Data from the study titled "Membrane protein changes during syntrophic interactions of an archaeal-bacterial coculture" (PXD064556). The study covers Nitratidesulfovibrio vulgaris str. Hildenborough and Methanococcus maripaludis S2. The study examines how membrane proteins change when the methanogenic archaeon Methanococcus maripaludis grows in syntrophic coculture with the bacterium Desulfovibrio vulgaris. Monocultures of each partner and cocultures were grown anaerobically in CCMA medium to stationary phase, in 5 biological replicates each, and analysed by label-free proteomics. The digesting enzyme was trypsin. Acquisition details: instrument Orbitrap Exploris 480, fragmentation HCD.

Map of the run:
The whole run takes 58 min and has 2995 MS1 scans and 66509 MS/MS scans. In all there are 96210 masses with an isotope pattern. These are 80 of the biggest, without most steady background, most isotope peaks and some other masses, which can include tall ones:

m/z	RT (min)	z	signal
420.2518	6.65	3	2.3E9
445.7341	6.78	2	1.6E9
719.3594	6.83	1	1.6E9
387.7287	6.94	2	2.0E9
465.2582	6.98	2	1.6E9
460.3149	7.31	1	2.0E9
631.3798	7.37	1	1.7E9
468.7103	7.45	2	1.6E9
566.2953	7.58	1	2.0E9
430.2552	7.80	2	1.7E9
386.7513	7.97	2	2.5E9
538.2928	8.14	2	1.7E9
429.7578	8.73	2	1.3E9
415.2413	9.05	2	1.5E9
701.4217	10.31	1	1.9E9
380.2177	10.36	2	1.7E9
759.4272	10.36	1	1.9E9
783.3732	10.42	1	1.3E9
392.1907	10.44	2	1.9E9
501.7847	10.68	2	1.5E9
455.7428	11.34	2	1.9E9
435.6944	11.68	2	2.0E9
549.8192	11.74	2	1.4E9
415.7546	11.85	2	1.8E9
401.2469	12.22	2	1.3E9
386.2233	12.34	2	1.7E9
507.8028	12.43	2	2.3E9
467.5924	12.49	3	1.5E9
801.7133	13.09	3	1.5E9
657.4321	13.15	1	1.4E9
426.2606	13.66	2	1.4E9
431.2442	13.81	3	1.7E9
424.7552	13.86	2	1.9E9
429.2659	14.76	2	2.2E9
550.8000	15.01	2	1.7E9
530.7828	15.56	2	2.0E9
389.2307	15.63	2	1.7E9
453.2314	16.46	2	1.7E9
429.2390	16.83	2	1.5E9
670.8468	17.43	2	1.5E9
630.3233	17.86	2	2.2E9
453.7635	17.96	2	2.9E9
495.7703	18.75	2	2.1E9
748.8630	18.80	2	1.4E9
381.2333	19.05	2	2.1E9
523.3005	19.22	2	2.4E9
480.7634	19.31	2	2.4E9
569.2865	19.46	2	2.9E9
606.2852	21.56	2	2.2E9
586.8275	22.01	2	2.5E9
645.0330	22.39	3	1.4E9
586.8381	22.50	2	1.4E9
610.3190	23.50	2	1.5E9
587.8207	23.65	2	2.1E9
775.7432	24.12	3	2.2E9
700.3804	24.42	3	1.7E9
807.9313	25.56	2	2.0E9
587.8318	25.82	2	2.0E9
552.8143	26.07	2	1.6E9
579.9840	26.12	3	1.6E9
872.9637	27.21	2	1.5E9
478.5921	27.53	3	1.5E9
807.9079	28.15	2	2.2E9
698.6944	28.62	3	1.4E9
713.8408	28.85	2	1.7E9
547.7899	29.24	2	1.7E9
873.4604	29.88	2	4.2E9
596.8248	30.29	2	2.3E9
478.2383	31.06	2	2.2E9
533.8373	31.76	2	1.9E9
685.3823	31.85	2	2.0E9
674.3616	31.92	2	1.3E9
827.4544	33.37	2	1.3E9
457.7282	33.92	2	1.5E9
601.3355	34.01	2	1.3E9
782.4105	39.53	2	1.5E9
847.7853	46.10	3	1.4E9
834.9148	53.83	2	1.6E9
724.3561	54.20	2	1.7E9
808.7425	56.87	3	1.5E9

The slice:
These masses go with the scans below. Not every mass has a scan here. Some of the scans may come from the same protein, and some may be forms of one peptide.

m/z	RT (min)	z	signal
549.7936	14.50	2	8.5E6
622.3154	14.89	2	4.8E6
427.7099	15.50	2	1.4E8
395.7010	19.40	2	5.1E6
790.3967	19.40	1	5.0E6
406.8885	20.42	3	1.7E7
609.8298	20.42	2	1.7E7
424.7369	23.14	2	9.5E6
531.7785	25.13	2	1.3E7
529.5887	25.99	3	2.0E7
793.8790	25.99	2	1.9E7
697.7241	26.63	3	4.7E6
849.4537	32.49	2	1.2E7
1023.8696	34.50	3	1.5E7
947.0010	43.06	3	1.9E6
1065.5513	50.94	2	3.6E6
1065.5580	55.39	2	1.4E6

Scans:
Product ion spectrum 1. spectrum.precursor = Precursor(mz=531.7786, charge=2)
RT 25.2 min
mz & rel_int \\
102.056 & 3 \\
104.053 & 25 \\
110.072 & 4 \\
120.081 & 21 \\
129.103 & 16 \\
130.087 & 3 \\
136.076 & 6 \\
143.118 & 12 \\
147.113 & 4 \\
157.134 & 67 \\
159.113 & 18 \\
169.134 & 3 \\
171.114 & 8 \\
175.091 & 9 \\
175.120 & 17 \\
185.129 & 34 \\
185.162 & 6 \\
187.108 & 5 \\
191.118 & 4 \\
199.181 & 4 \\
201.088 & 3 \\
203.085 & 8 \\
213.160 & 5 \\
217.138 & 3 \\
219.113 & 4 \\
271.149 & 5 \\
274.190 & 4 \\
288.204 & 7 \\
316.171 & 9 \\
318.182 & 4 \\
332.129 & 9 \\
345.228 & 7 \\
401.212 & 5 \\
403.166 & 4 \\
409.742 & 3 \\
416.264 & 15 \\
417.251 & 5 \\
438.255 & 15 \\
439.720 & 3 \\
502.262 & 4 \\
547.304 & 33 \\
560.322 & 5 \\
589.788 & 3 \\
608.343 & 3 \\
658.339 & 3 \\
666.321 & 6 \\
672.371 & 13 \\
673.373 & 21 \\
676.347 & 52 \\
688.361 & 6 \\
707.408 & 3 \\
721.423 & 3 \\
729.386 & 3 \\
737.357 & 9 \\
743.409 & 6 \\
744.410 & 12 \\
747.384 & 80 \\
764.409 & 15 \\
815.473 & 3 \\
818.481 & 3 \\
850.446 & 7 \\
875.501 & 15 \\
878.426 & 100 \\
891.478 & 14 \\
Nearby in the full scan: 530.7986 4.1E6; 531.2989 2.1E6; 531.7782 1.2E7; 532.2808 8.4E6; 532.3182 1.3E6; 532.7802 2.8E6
Assignments:
175.12,y1
274.19,y2
345.23,y3
416.26,y4
547.30,y5
676.35,y6
747.38,y7
878.43,y8
439.72,y8²⁺
185.13,b2
316.17,b3
658.34,y6-H2O
157.13,a2
143.12,int AV-CO
171.11,int AV
175.09,int MA-CO
201.09,int AE
203.09,int MA
332.13,int MAE
403.17,int AEMA
102.06,imm E
104.05,imm M
Suggested sequence: AIMAEMAAVR, very strong, 99%
Protein: Orotidine 5'-phosphate decarboxylase (pyrF, Q72DM8, Nitratidesulfovibrio vulgaris)

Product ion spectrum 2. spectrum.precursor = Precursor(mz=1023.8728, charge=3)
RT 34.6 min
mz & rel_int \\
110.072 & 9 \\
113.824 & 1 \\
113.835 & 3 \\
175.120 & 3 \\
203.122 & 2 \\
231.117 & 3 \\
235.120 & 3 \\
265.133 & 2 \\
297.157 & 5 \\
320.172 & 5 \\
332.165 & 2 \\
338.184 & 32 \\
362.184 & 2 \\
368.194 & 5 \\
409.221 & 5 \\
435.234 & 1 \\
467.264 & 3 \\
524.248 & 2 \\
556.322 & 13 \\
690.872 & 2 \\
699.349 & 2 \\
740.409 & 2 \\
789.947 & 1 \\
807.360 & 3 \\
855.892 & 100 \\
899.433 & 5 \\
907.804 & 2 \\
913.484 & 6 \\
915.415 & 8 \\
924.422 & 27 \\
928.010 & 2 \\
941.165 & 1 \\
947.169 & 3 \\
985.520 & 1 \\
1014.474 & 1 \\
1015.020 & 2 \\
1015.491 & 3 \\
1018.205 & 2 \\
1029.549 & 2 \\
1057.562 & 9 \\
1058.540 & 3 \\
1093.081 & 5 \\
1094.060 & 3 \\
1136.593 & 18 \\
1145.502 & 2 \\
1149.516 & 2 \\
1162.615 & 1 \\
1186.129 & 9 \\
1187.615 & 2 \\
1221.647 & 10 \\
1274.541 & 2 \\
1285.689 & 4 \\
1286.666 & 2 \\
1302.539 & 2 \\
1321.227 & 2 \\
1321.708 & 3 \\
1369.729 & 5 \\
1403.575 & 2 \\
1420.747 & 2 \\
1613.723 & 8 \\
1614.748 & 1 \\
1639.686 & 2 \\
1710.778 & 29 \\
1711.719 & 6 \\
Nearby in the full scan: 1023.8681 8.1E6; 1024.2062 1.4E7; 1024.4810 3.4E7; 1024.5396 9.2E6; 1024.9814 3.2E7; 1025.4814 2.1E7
Assignments:
175.12,y1
556.32,y6
690.87,y15²⁺
740.41,y16²⁺
789.95,y17²⁺
928.01,y19²⁺
985.52,y20²⁺
1057.56,y22²⁺
1093.08,y23²⁺
1136.59,y24²⁺
1186.13,y25²⁺
1221.65,y26²⁺
1285.69,y27²⁺
1369.73,y29²⁺
913.48,y29³⁺
947.17,y30³⁺
231.12,b2
332.17,b3
699.35,b7
203.12,a2
1018.21,precursor-NH3³⁺
297.16,int PAQ
368.19,int PAQA
467.26,int PAQAV
Suggested sequence: VMTPAQAVSAGSDYLVVGRPVTGAADPAAAAR, strong, 90%
Protein: Orotidine 5'-phosphate decarboxylase (pyrF, Q72DM8, Nitratidesulfovibrio vulgaris)
Probable co-eluting peptide: TVHPPLEEMDFVEDYAR, 2+, precursor 1024.48. Ions: b3 338.18, y3 409.22, b4 435.23, y4 524.25, y7 899.43, y9 1145.50, y10 1274.54, y13 1613.72, y14 1710.78

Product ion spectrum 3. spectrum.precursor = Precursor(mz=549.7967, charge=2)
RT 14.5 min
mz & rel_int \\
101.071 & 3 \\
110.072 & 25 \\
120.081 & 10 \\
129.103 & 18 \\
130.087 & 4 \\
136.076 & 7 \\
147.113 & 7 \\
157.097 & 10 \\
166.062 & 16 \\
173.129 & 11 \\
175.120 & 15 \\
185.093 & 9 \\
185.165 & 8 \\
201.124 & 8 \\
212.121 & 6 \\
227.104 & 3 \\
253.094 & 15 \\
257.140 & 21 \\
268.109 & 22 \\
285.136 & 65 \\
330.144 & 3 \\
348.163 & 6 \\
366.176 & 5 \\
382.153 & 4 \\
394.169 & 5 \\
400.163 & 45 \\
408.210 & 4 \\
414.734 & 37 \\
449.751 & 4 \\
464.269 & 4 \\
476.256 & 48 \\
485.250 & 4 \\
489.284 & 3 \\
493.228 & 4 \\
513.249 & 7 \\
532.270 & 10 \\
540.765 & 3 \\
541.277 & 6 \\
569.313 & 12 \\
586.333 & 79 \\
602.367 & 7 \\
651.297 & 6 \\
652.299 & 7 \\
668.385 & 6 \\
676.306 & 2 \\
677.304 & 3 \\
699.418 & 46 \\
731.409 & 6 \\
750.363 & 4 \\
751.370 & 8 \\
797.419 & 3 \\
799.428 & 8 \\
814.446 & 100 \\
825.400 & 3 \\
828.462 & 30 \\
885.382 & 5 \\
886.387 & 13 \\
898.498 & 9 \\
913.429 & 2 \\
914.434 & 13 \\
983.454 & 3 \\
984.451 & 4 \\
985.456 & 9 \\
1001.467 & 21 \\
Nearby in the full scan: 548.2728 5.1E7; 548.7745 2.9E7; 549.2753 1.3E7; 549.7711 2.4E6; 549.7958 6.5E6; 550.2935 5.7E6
Assignments:
175.12,y1
489.28,y4
586.33,y5
699.42,y6
814.45,y7
476.26,y8²⁺
285.14,b2
400.16,b3
513.25,b4
825.40,b7
569.31,y5-NH3
797.42,y7-NH3
382.15,b3-H2O
257.14,a2
485.25,a4
541.28,precursor-NH3²⁺
173.13,int TV-CO
201.12,int TV
253.09,int HD
366.18,int HDI
110.07,imm H
120.08,imm F
Suggested sequence: FHDIPNTVR, strong, 90%
Protein: Orotidine 5'-phosphate decarboxylase (pyrF, Q72DM8, Nitratidesulfovibrio vulgaris)

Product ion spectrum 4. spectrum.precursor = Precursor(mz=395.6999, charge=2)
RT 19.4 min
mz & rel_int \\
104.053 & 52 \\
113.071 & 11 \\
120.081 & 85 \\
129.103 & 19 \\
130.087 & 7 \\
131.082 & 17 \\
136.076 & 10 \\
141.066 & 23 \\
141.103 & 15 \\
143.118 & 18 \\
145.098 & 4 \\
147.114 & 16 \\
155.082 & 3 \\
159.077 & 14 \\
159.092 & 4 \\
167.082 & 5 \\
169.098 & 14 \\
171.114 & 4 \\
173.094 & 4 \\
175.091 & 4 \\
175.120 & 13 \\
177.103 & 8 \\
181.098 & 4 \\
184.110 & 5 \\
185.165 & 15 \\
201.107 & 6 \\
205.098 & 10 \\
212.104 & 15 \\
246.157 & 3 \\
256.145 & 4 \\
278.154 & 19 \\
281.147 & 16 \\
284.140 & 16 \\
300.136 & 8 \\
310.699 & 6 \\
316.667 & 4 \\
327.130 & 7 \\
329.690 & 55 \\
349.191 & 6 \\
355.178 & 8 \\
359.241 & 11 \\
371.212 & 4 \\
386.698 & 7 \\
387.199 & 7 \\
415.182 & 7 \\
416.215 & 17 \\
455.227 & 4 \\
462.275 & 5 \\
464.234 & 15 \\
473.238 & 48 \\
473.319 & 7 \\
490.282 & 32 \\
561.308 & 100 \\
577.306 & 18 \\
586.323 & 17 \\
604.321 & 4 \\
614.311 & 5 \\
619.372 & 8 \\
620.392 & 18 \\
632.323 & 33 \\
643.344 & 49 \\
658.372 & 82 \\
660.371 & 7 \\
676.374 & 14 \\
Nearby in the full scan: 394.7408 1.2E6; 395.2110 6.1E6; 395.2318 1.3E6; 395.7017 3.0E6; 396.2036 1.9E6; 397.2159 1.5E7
Assignments:
147.11,y1
278.15,y2
464.23,y3
281.15,y4²⁺
632.32,y5
316.67,y5²⁺
159.08,b2
129.10,y1-H2O
130.09,y1-NH3
141.07,b2-H2O
212.10,b3-H2O
131.08,a2
386.70,precursor-H2O²⁺
355.18,int APW
415.18,int PWM
104.05,imm M
159.09,imm W
387.20,precursor-H2O²⁺ M+1
Suggested sequence: GTAPWMK, strong, 90%
Protein: Orotidine 5'-phosphate decarboxylase (pyrF, Q72DM8, Nitratidesulfovibrio vulgaris)
Probable co-eluting peptide: MPAMLAR, 2+, precursor 395.21. Ions: y1 175.12, y2 246.16, b3 300.14, y3 359.24, y4 490.28, y6 658.37

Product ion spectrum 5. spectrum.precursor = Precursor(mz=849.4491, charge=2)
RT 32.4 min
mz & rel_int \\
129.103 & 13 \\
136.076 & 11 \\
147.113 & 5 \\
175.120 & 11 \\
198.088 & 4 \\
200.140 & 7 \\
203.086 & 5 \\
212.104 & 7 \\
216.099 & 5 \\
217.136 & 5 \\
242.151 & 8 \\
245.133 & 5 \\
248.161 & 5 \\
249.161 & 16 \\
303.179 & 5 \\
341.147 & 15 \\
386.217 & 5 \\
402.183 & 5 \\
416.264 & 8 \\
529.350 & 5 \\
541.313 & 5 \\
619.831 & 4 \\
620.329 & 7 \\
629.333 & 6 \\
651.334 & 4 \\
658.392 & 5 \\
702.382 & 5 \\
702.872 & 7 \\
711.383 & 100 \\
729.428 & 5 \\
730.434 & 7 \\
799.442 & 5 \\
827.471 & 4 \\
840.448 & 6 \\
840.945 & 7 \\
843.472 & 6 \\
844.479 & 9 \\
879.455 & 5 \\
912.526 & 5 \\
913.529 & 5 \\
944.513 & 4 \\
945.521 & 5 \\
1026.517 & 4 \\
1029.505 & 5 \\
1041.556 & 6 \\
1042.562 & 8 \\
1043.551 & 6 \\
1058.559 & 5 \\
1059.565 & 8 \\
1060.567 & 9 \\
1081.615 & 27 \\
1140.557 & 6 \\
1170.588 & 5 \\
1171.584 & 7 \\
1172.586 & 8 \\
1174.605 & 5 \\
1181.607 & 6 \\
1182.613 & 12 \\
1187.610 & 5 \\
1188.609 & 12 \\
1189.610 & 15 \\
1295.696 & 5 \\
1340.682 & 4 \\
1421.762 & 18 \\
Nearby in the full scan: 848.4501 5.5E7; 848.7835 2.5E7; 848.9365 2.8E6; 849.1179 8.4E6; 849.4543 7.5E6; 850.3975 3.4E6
Assignments:
175.12,y1
386.22,y3
651.33,y5
879.46,y7
1026.52,y8
1140.56,y9
1340.68,y11
245.13,b2
217.14,a2
840.45,precursor-H2O²⁺
840.95,precursor-H2O²⁺ M+1
Suggested sequence: MLLSLNFEVHQPNR, strong, 90%
Protein: Glycoside hydrolase, family 57 (MMP1291, Q6LXQ8, Methanococcus maripaludis)

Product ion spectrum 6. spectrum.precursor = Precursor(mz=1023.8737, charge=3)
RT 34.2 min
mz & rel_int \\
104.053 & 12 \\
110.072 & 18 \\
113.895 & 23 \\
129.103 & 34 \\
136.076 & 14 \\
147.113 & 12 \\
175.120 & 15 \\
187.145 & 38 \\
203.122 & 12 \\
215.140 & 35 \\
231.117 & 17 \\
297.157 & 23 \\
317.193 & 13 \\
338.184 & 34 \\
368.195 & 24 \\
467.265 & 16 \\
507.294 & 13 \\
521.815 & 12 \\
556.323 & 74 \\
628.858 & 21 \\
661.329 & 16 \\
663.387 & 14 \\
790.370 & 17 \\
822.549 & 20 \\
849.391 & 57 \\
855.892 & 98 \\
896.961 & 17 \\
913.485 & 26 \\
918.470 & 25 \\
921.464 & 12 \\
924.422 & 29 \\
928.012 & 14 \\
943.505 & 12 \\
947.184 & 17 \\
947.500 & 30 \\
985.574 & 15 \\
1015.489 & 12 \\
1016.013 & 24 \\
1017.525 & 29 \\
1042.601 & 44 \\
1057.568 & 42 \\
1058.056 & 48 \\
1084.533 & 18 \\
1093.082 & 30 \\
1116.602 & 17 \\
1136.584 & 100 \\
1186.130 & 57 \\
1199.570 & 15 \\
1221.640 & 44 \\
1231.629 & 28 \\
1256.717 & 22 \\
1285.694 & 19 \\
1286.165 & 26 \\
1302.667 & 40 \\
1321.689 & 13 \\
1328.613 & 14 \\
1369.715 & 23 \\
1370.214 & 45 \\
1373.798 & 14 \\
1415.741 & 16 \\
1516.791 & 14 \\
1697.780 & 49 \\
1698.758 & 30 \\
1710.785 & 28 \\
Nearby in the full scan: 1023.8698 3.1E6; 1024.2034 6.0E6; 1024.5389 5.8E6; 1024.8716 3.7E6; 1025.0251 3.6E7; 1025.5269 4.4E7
Same precursor as scan 2 and at about the same time. Shared peaks include that scan's y22²⁺, y23²⁺, y24²⁺, y25²⁺, y26²⁺, y27²⁺, y29²⁺ and y29³⁺.
Assignments:
175.12,y1
317.19,y3
556.32,y6
928.01,y19²⁺
1057.57,y22²⁺
1093.08,y23²⁺
1136.58,y24²⁺
1186.13,y25²⁺
1221.64,y26²⁺
1285.69,y27²⁺
1369.72,y29²⁺
913.49,y29³⁺
231.12,b2
203.12,a2
297.16,int PAQ
368.20,int PAQA
467.27,int PAQAV
104.05,imm M
136.08,imm Y
1370.21,y29²⁺ M+1
Suggested sequence: VMTPAQAVSAGSDYLVVGRPVTGAADPAAAAR, strong, 90%
Protein: Orotidine 5'-phosphate decarboxylase (pyrF, Q72DM8, Nitratidesulfovibrio vulgaris)
Probable co-eluting peptide: TIVAKPIVYGMTVPSNAEDYEEGVNFVK, 3+, precursor 1024.20. Ions: y1 147.11, b2 215.14, y4 507.29, y6 663.39, b8 822.55, y9 1084.53, y10 1199.57, y11 1328.61, b13 1373.80, y15 1697.78

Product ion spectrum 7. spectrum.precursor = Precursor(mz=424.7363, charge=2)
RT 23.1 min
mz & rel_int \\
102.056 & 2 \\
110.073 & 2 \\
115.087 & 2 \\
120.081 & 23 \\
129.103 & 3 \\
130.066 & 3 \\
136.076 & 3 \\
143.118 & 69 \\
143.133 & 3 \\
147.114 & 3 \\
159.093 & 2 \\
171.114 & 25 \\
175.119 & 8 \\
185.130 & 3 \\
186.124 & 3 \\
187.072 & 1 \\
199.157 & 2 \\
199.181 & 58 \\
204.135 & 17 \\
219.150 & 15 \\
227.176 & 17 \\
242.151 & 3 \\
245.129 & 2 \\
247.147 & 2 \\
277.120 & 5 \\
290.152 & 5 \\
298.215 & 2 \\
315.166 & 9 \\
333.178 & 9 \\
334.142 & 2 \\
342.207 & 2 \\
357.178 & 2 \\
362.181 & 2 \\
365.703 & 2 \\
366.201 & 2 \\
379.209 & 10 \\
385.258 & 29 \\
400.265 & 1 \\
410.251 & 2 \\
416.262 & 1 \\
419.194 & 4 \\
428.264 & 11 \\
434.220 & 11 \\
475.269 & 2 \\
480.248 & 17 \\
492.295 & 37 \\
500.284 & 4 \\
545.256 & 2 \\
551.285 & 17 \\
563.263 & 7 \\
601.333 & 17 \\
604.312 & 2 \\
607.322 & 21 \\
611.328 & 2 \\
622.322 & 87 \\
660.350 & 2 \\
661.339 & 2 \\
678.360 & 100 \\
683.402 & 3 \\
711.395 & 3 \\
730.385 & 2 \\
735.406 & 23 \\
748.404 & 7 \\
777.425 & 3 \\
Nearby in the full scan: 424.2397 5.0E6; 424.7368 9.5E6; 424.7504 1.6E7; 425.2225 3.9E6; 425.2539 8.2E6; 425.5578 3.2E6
Assignments:
175.12,y1
379.21,y3
492.30,y4
607.32,y5
678.36,y6
777.43,y7
171.11,b2
242.15,b3
357.18,b4
362.18,y3-NH3
475.27,y4-NH3
660.35,y6-H2O
661.34,y6-NH3
143.12,a2
187.07,int AD
120.08,imm F
Suggested sequence: AVADLGFR, very strong, 99%
Protein: Orotidine 5'-phosphate decarboxylase (pyrF, Q72DM8, Nitratidesulfovibrio vulgaris)
Probable co-eluting peptide: VFTDPLR, 2+, precursor 424.24. Ions: b2 247.15, y3 385.26, y4 500.28, y5 601.33, y6 748.40

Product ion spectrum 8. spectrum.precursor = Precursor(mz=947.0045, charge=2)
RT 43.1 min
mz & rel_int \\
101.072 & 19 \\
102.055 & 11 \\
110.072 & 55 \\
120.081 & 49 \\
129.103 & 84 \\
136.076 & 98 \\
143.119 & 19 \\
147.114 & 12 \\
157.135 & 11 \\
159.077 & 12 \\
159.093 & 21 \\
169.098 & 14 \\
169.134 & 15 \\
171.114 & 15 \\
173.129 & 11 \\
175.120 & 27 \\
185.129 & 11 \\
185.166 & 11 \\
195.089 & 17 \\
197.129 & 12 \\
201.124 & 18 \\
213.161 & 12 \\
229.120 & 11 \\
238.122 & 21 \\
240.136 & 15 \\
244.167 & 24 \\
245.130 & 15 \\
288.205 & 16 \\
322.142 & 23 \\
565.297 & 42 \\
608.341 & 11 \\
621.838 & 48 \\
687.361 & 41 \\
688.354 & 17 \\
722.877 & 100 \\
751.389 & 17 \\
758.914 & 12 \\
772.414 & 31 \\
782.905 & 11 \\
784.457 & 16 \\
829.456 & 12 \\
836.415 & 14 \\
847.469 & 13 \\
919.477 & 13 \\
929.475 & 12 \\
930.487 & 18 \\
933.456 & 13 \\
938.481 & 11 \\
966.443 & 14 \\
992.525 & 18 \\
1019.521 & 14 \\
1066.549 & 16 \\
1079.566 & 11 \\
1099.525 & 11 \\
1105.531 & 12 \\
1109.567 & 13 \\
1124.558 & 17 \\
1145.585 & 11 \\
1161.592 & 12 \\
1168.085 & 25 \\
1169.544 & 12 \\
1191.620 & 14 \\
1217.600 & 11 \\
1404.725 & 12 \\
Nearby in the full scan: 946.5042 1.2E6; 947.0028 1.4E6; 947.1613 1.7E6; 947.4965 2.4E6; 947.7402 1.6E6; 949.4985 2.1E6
Assignments: no assignments
Suggested sequence: no reliable match

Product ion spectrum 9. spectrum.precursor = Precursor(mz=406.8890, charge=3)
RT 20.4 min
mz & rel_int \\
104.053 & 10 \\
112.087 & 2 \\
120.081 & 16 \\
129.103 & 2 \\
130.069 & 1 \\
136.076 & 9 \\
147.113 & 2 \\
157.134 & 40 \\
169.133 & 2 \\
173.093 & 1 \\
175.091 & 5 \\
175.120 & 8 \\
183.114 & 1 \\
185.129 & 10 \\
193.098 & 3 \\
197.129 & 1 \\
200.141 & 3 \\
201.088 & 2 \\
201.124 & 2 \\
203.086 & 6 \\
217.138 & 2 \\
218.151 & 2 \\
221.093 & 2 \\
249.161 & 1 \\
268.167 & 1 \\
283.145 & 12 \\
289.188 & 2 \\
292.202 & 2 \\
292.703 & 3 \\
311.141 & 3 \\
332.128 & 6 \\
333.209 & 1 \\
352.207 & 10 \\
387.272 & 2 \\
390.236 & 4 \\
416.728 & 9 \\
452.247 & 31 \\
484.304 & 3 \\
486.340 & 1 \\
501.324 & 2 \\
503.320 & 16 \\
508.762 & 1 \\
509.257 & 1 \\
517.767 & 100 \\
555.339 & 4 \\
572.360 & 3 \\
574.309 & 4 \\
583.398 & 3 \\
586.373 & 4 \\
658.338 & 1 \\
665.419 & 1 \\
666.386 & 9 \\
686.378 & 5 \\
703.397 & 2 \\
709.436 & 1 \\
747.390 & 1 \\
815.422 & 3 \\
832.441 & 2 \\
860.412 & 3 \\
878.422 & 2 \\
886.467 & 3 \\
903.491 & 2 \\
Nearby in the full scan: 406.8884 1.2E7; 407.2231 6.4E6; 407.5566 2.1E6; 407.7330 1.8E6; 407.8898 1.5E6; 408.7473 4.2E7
Relative to scan 1, this peptide measures about 156.10 Da heavier. The peaks in common include that scan's b2 and y1. Moved by the same mass, divided by the ion's charge: scan 1's y3 to 501.32 (y4 here), y4 to 572.36 (y5 here), y6 to 832.44 (y7 here), y7 to 903.49 (y8 here), y8²⁺ to 517.77 (y9²⁺ here).
Assignments:
175.12,y1
501.32,y4
572.36,y5
352.21,y6²⁺
832.44,y7
416.73,y7²⁺
903.49,y8
452.25,y8²⁺
517.77,y9²⁺
574.31,y10²⁺
185.13,b2
484.30,y4-NH3
555.34,y5-NH3
686.38,y6-NH3
815.42,y7-NH3
886.47,y8-NH3
508.76,y9-H2O²⁺
509.26,y9-NH3²⁺
157.13,a2
173.09,int AE-CO
175.09,int MA-CO
201.09,int AE
203.09,int MA
332.13,int MAE
104.05,imm M
112.09,imm R-NH3
Suggested sequence: AIMAEMAAVRR, very strong, 99%
Protein: Orotidine 5'-phosphate decarboxylase (pyrF, Q72DM8, Nitratidesulfovibrio vulgaris)

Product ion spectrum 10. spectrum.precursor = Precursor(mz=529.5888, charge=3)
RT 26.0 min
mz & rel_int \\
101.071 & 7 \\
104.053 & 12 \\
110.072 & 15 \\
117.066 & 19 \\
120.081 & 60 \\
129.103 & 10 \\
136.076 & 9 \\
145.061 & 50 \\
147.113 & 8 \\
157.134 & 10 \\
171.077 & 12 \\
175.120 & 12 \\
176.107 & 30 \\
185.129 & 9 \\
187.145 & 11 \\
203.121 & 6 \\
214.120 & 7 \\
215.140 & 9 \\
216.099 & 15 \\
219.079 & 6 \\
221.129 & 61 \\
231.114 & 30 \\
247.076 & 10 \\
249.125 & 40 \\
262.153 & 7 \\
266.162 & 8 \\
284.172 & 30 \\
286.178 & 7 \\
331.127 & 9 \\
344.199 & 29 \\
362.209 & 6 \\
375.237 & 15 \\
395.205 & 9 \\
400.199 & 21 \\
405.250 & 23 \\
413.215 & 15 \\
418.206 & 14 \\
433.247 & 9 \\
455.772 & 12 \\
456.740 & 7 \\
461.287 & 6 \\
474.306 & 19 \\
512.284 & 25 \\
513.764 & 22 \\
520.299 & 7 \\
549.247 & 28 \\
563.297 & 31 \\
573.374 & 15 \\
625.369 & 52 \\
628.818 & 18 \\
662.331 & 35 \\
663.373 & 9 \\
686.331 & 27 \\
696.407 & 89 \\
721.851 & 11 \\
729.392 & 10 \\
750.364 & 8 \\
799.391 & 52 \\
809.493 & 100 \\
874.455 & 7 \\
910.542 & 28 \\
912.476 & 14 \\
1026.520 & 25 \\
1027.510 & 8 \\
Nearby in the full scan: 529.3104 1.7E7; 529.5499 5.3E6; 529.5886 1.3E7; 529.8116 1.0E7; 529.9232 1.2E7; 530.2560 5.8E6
Assignments:
175.12,y1
418.21,y4
549.25,y5
662.33,y6
799.39,y7
400.20,y7²⁺
912.48,y8
456.74,y8²⁺
1026.52,y9
513.76,y9²⁺
563.30,y10²⁺
628.82,y11²⁺
686.33,y12²⁺
721.85,y13²⁺
750.36,y14²⁺
145.06,b2
216.10,b3
331.13,b4
117.07,a2
104.05,imm M
110.07,imm H
Suggested sequence: SGADMVNIHLMGGER, very strong, 99%
Protein: Orotidine 5'-phosphate decarboxylase (pyrF, Q72DM8, Nitratidesulfovibrio vulgaris)
Probable co-eluting peptide: FTLALVEHK, 2+, precursor 529.31. Ions: y1 147.11, b2 249.13, y2 284.17, b3 362.21, y3 413.22, b4 433.25, y4 512.28, y5 625.37, y6 696.41, y7 809.49, y8 910.54

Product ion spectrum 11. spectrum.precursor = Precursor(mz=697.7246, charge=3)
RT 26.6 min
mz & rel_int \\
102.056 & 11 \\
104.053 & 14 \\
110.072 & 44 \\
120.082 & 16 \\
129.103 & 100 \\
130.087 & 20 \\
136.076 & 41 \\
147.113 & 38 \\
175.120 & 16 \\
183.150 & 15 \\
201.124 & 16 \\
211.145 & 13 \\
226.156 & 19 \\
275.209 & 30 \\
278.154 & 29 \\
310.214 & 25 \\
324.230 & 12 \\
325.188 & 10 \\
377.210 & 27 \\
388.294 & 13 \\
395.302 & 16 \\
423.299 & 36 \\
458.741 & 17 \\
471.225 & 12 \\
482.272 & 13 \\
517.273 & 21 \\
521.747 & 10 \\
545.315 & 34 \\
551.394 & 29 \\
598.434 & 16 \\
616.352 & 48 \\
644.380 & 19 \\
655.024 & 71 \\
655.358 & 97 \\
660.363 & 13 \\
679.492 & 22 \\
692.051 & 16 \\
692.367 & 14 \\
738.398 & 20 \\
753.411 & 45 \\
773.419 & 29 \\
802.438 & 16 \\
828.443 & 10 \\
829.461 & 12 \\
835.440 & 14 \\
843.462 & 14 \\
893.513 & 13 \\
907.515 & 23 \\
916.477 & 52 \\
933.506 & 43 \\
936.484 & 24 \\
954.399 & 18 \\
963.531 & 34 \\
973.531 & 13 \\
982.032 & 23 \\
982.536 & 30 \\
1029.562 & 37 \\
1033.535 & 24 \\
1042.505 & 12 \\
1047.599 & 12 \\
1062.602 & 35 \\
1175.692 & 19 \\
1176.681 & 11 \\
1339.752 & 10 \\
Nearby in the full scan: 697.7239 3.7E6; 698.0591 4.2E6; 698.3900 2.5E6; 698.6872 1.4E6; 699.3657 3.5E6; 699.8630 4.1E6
Assignments:
147.11,y1
278.15,y2
545.32,y5
616.35,y6
753.41,y7
377.21,y7²⁺
916.48,y8
458.74,y8²⁺
1029.56,y9
828.44,y15²⁺
933.51,y17²⁺
982.03,y18²⁺
655.02,y18³⁺
226.16,b2
963.53,b9
482.27,b9²⁺
1062.60,b10
1175.69,b11
802.44,b15²⁺
907.52,b17²⁺
129.10,y1-H2O
130.09,y1-NH3
692.05,precursor-NH3³⁺
183.15,int PI-CO
211.15,int PI
325.19,int PIN
471.23,int NLEN
102.06,imm E
104.05,imm M
110.07,imm H
136.08,imm Y
655.36,y18³⁺ M+1
982.54,y18²⁺ M+1
Suggested sequence: KPPINLENGVIYHAGPIMK, very strong, 99%
Protein: Fe-S type hydro-lyases tartrate/fumarate beta region (MMP1548, Q6LX06, Methanococcus maripaludis)

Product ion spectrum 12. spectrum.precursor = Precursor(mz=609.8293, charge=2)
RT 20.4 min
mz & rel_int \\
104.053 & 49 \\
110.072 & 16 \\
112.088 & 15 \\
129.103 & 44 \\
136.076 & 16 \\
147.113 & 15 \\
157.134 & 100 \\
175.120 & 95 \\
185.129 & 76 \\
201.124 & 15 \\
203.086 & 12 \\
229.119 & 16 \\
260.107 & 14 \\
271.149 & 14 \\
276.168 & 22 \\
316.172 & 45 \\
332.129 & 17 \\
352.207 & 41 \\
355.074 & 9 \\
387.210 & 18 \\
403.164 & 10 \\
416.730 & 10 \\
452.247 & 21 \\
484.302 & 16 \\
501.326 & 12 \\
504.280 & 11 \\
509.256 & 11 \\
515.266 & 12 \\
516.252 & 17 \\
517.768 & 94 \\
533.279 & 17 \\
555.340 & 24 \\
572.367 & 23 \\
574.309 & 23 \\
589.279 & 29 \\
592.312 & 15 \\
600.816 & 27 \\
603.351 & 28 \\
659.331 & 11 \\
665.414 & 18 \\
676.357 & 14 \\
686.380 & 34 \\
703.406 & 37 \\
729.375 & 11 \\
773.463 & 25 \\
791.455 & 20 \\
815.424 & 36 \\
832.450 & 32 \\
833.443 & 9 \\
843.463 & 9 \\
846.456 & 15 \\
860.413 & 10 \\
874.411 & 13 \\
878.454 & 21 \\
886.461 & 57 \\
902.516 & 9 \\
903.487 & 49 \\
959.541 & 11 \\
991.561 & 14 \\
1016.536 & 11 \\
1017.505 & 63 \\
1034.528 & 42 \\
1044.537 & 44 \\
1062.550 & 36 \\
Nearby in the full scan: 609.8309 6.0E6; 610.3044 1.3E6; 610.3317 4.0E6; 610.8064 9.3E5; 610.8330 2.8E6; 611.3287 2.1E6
The same neutral mass as scan 9, in a different charge state and at about the same time. The peaks in common include scan 9's y5, y6²⁺, y7, y7²⁺, y8, y8²⁺, y9²⁺ and y10²⁺.
Assignments:
175.12,y1
501.33,y4
572.37,y5
703.41,y6
352.21,y6²⁺
832.45,y7
416.73,y7²⁺
903.49,y8
452.25,y8²⁺
1034.53,y9
517.77,y9²⁺
574.31,y10²⁺
185.13,b2
316.17,b3
387.21,b4
516.25,b5
1044.54,b10
484.30,y4-NH3
555.34,y5-NH3
686.38,y6-NH3
815.42,y7-NH3
886.46,y8-NH3
1017.51,y9-NH3
509.26,y9-NH3²⁺
157.13,a2
1016.54,a10
203.09,int MA
332.13,int MAE
403.16,int AEMA
104.05,imm M
112.09,imm R-NH3
Suggested sequence: AIMAEMAAVRR, very strong, 99%
Protein: Orotidine 5'-phosphate decarboxylase (pyrF, Q72DM8, Nitratidesulfovibrio vulgaris)

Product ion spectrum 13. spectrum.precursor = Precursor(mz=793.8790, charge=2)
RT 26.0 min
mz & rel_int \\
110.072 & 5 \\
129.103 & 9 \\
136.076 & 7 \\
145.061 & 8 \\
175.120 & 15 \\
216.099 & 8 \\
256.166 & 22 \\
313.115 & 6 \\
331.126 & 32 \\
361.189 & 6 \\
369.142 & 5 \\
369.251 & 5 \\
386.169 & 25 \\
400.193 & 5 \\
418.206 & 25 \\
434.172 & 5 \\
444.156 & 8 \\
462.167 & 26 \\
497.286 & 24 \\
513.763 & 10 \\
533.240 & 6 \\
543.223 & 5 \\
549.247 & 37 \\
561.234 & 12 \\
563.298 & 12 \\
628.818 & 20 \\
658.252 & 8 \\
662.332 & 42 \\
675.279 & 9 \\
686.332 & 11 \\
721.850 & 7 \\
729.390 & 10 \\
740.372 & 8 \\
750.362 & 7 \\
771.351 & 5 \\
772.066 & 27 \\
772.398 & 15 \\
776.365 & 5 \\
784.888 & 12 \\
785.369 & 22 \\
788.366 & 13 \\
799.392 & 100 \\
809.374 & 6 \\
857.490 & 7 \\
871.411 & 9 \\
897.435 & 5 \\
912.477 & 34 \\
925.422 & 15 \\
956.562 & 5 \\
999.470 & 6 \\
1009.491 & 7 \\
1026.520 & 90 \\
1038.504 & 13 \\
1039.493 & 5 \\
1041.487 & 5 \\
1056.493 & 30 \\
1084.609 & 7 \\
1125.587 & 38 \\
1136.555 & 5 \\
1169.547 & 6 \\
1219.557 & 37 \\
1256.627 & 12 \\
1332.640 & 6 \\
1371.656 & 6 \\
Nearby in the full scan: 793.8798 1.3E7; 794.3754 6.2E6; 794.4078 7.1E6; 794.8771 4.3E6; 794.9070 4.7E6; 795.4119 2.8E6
The same neutral mass as scan 10, at another charge and at about the same time. The peaks in common include that scan's y8, y9, y9²⁺, y10²⁺, y11²⁺, y12²⁺, y13²⁺ and y14²⁺.
Assignments:
175.12,y1
361.19,y3
418.21,y4
549.25,y5
662.33,y6
799.39,y7
912.48,y8
1026.52,y9
513.76,y9²⁺
1125.59,y10
563.30,y10²⁺
1256.63,y11
628.82,y11²⁺
1371.66,y12
686.33,y12²⁺
721.85,y13²⁺
750.36,y14²⁺
145.06,b2
216.10,b3
331.13,b4
462.17,b5
561.23,b6
675.28,b7
788.37,b8
925.42,b9
1038.50,b10
1169.55,b11
400.19,y4-H2O
1009.49,y9-NH3
313.12,b4-H2O
444.16,b5-H2O
543.22,b6-H2O
658.25,b7-NH3
434.17,a5
533.24,a6
785.37,precursor-NH3²⁺
110.07,imm H
Suggested sequence: SGADMVNIHLMGGER, very strong, 99%
Protein: Orotidine 5'-phosphate decarboxylase (pyrF, Q72DM8, Nitratidesulfovibrio vulgaris)
Probable co-eluting peptide: AALIYGQMNEPPGAR, 2+, precursor 794.41. Ions: b3 256.17, b4 369.25, y5 497.29, y7 740.37, y8 871.41, y9 999.47, y10 1056.49, y11 1219.56, y12 1332.64

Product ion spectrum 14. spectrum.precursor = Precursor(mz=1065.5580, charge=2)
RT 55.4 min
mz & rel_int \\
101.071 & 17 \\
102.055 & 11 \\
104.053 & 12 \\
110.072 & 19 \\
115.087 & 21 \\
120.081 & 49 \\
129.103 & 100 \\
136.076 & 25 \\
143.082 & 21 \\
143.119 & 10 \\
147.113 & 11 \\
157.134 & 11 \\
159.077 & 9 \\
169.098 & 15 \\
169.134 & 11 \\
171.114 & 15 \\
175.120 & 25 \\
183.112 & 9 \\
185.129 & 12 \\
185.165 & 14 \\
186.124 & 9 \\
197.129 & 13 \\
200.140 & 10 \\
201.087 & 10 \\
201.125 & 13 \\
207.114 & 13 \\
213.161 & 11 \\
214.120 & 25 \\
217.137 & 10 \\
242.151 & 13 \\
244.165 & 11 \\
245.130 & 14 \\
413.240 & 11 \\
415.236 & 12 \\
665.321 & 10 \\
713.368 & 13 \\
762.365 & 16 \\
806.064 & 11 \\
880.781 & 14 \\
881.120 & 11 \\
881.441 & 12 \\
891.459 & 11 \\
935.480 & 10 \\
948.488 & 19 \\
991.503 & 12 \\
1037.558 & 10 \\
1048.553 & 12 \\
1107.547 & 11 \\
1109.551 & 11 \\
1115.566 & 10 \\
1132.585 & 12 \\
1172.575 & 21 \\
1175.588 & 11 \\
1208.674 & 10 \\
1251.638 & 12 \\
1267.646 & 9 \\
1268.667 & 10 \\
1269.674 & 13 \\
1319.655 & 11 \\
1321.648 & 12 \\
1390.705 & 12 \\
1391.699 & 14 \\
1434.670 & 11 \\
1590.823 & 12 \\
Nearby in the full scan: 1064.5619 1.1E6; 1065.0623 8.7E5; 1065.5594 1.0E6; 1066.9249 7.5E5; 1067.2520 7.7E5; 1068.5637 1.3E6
Assignments:
175.12,y1
1172.58,y12
1319.66,y13
1434.67,y14
201.09,b2
413.24,b4
102.06,imm E
104.05,imm M
120.08,imm F
Suggested sequence: AELVVALDFPAADVAVDMAGR, strong, 90%
Protein: Orotidine 5'-phosphate decarboxylase (pyrF, Q72DM8, Nitratidesulfovibrio vulgaris)

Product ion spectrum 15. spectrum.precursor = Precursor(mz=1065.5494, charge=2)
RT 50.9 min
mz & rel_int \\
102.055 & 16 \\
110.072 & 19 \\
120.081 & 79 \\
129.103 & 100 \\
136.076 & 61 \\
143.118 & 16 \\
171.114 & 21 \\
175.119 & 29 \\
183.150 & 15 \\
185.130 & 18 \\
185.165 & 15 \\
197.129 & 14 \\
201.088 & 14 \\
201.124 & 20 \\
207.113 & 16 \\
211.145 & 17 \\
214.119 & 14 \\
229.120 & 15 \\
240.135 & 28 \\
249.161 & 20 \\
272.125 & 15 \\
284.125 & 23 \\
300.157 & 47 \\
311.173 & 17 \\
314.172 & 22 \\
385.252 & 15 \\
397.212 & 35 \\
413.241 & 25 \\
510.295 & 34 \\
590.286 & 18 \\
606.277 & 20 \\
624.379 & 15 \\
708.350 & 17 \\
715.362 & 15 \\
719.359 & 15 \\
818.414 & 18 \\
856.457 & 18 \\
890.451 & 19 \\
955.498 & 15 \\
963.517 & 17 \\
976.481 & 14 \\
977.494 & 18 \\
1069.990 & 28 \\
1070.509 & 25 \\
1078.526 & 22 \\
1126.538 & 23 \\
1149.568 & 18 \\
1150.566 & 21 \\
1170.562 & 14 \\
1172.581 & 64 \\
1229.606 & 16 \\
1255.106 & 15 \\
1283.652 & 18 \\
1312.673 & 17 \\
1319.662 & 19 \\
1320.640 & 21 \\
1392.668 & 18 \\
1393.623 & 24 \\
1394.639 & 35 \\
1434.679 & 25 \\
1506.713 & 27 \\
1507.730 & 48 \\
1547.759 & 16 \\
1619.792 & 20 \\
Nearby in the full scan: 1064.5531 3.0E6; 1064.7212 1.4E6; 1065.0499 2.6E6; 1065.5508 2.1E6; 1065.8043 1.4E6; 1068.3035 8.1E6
The same precursor as scan 14, but 4 min earlier. Shared peaks include that scan's b2, b4, y1, y12, y13 and y14.
Assignments:
175.12,y1
719.36,y7
818.41,y8
1172.58,y12
1319.66,y13
1434.68,y14
1547.76,y15
201.09,b2
314.17,b3
413.24,b4
1312.67,b13
240.14,int PAA
300.16,int ALD
102.06,imm E
120.08,imm F
Suggested sequence: AELVVALDFPAADVAVDMAGR, very strong, 99%
Protein: Orotidine 5'-phosphate decarboxylase (pyrF, Q72DM8, Nitratidesulfovibrio vulgaris)

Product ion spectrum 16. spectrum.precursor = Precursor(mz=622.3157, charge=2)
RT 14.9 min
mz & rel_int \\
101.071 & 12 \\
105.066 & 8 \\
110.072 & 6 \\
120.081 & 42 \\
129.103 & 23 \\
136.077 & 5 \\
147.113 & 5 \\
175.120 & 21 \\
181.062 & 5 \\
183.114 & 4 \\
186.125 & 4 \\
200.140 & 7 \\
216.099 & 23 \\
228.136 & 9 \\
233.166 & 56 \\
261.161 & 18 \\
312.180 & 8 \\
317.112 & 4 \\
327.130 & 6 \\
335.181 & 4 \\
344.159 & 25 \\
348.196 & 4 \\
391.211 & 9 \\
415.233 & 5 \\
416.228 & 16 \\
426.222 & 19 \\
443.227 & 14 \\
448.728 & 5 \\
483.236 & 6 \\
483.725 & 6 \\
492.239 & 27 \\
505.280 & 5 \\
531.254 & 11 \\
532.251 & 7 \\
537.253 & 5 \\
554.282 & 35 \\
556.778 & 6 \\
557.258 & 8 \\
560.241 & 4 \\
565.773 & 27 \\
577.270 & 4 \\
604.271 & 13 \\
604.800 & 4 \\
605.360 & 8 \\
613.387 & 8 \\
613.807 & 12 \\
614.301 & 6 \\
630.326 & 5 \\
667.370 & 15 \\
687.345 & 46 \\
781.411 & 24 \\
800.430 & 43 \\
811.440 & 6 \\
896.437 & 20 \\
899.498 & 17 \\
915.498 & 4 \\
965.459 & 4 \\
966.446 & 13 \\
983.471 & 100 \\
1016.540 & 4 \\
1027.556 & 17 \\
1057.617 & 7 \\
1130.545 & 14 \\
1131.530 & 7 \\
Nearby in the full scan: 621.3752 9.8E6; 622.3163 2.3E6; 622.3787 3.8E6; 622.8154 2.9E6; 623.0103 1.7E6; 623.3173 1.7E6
Assignments:
175.12,y1
312.18,y2
426.22,y3
554.28,y4
667.37,y5
781.41,y6
391.21,y6²⁺
896.44,y7
448.73,y7²⁺
983.47,y8
492.24,y8²⁺
1130.55,y9
565.77,y9²⁺
261.16,b2
348.20,b3
577.27,b5
537.25,y4-NH3
965.46,y8-H2O
966.45,y8-NH3
483.24,y8-H2O²⁺
483.73,y8-NH3²⁺
557.26,y9-NH3²⁺
560.24,b5-NH3
233.17,a2
613.81,precursor-NH3²⁺
200.14,int NI-CO
228.14,int NI
317.11,int SDN
101.07,imm Q
110.07,imm H
120.08,imm F
Suggested sequence: LFSDNIQNHR, very strong, 99%
Protein: YcaO domain-containing protein (Dvul_1835, A0A0H3A9J4, Nitratidesulfovibrio vulgaris)
Probable co-eluting peptide: SQQVIGVDGSPR, 2+, precursor 621.83. Ions: b2 216.10, b3 344.16, y4 416.23, b4 443.23, y5 531.25, y6 630.33, y7 687.35, y8 800.43, y9 899.50, y10 1027.56

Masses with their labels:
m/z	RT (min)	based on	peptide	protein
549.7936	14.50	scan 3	FHDIPNTVR	pyrF
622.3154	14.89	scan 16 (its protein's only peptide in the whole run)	LFSDNIQNHR	YcaO domain-containing protein (A0A0H3A9J4) (rests on one peptide)
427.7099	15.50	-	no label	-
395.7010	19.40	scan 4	GTAPWMK	pyrF
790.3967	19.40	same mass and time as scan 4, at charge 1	GTAPWMK	pyrF
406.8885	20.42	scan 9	AIMAEMAAVRR	pyrF
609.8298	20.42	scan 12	AIMAEMAAVRR	pyrF
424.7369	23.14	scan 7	AVADLGFR	pyrF
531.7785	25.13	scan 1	AIMAEMAAVR	pyrF
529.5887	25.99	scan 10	SGADMVNIHLMGGER	pyrF
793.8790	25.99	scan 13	SGADMVNIHLMGGER	pyrF
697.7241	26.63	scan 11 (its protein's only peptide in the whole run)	KPPINLENGVIYHAGPIMK	Fe-S type hydro-lyases tartrate/fumarate beta region (Q6LX06) (rests on one peptide)
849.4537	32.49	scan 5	MLLSLNFEVHQPNR	Glycoside hydrolase, family 57 (Q6LXQ8)
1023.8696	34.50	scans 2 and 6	VMTPAQAVSAGSDYLVVGRPVTGAADPAAAAR	pyrF
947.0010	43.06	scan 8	no label	-
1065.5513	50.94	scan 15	AELVVALDFPAADVAVDMAGR	pyrF
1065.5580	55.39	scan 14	AELVVALDFPAADVAVDMAGR	pyrF

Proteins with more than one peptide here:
- Scans 1, 2, 3, 4, 6, 7, 9, 10, 12, 13, 14 and 15: 8 peptides of Orotidine 5'-phosphate decarboxylase (pyrF, Q72DM8, Nitratidesulfovibrio vulgaris). These scans cover residues 2-22, 25-31, 47-54, 61-69, 78-92 and 193-235 of its 235 residues.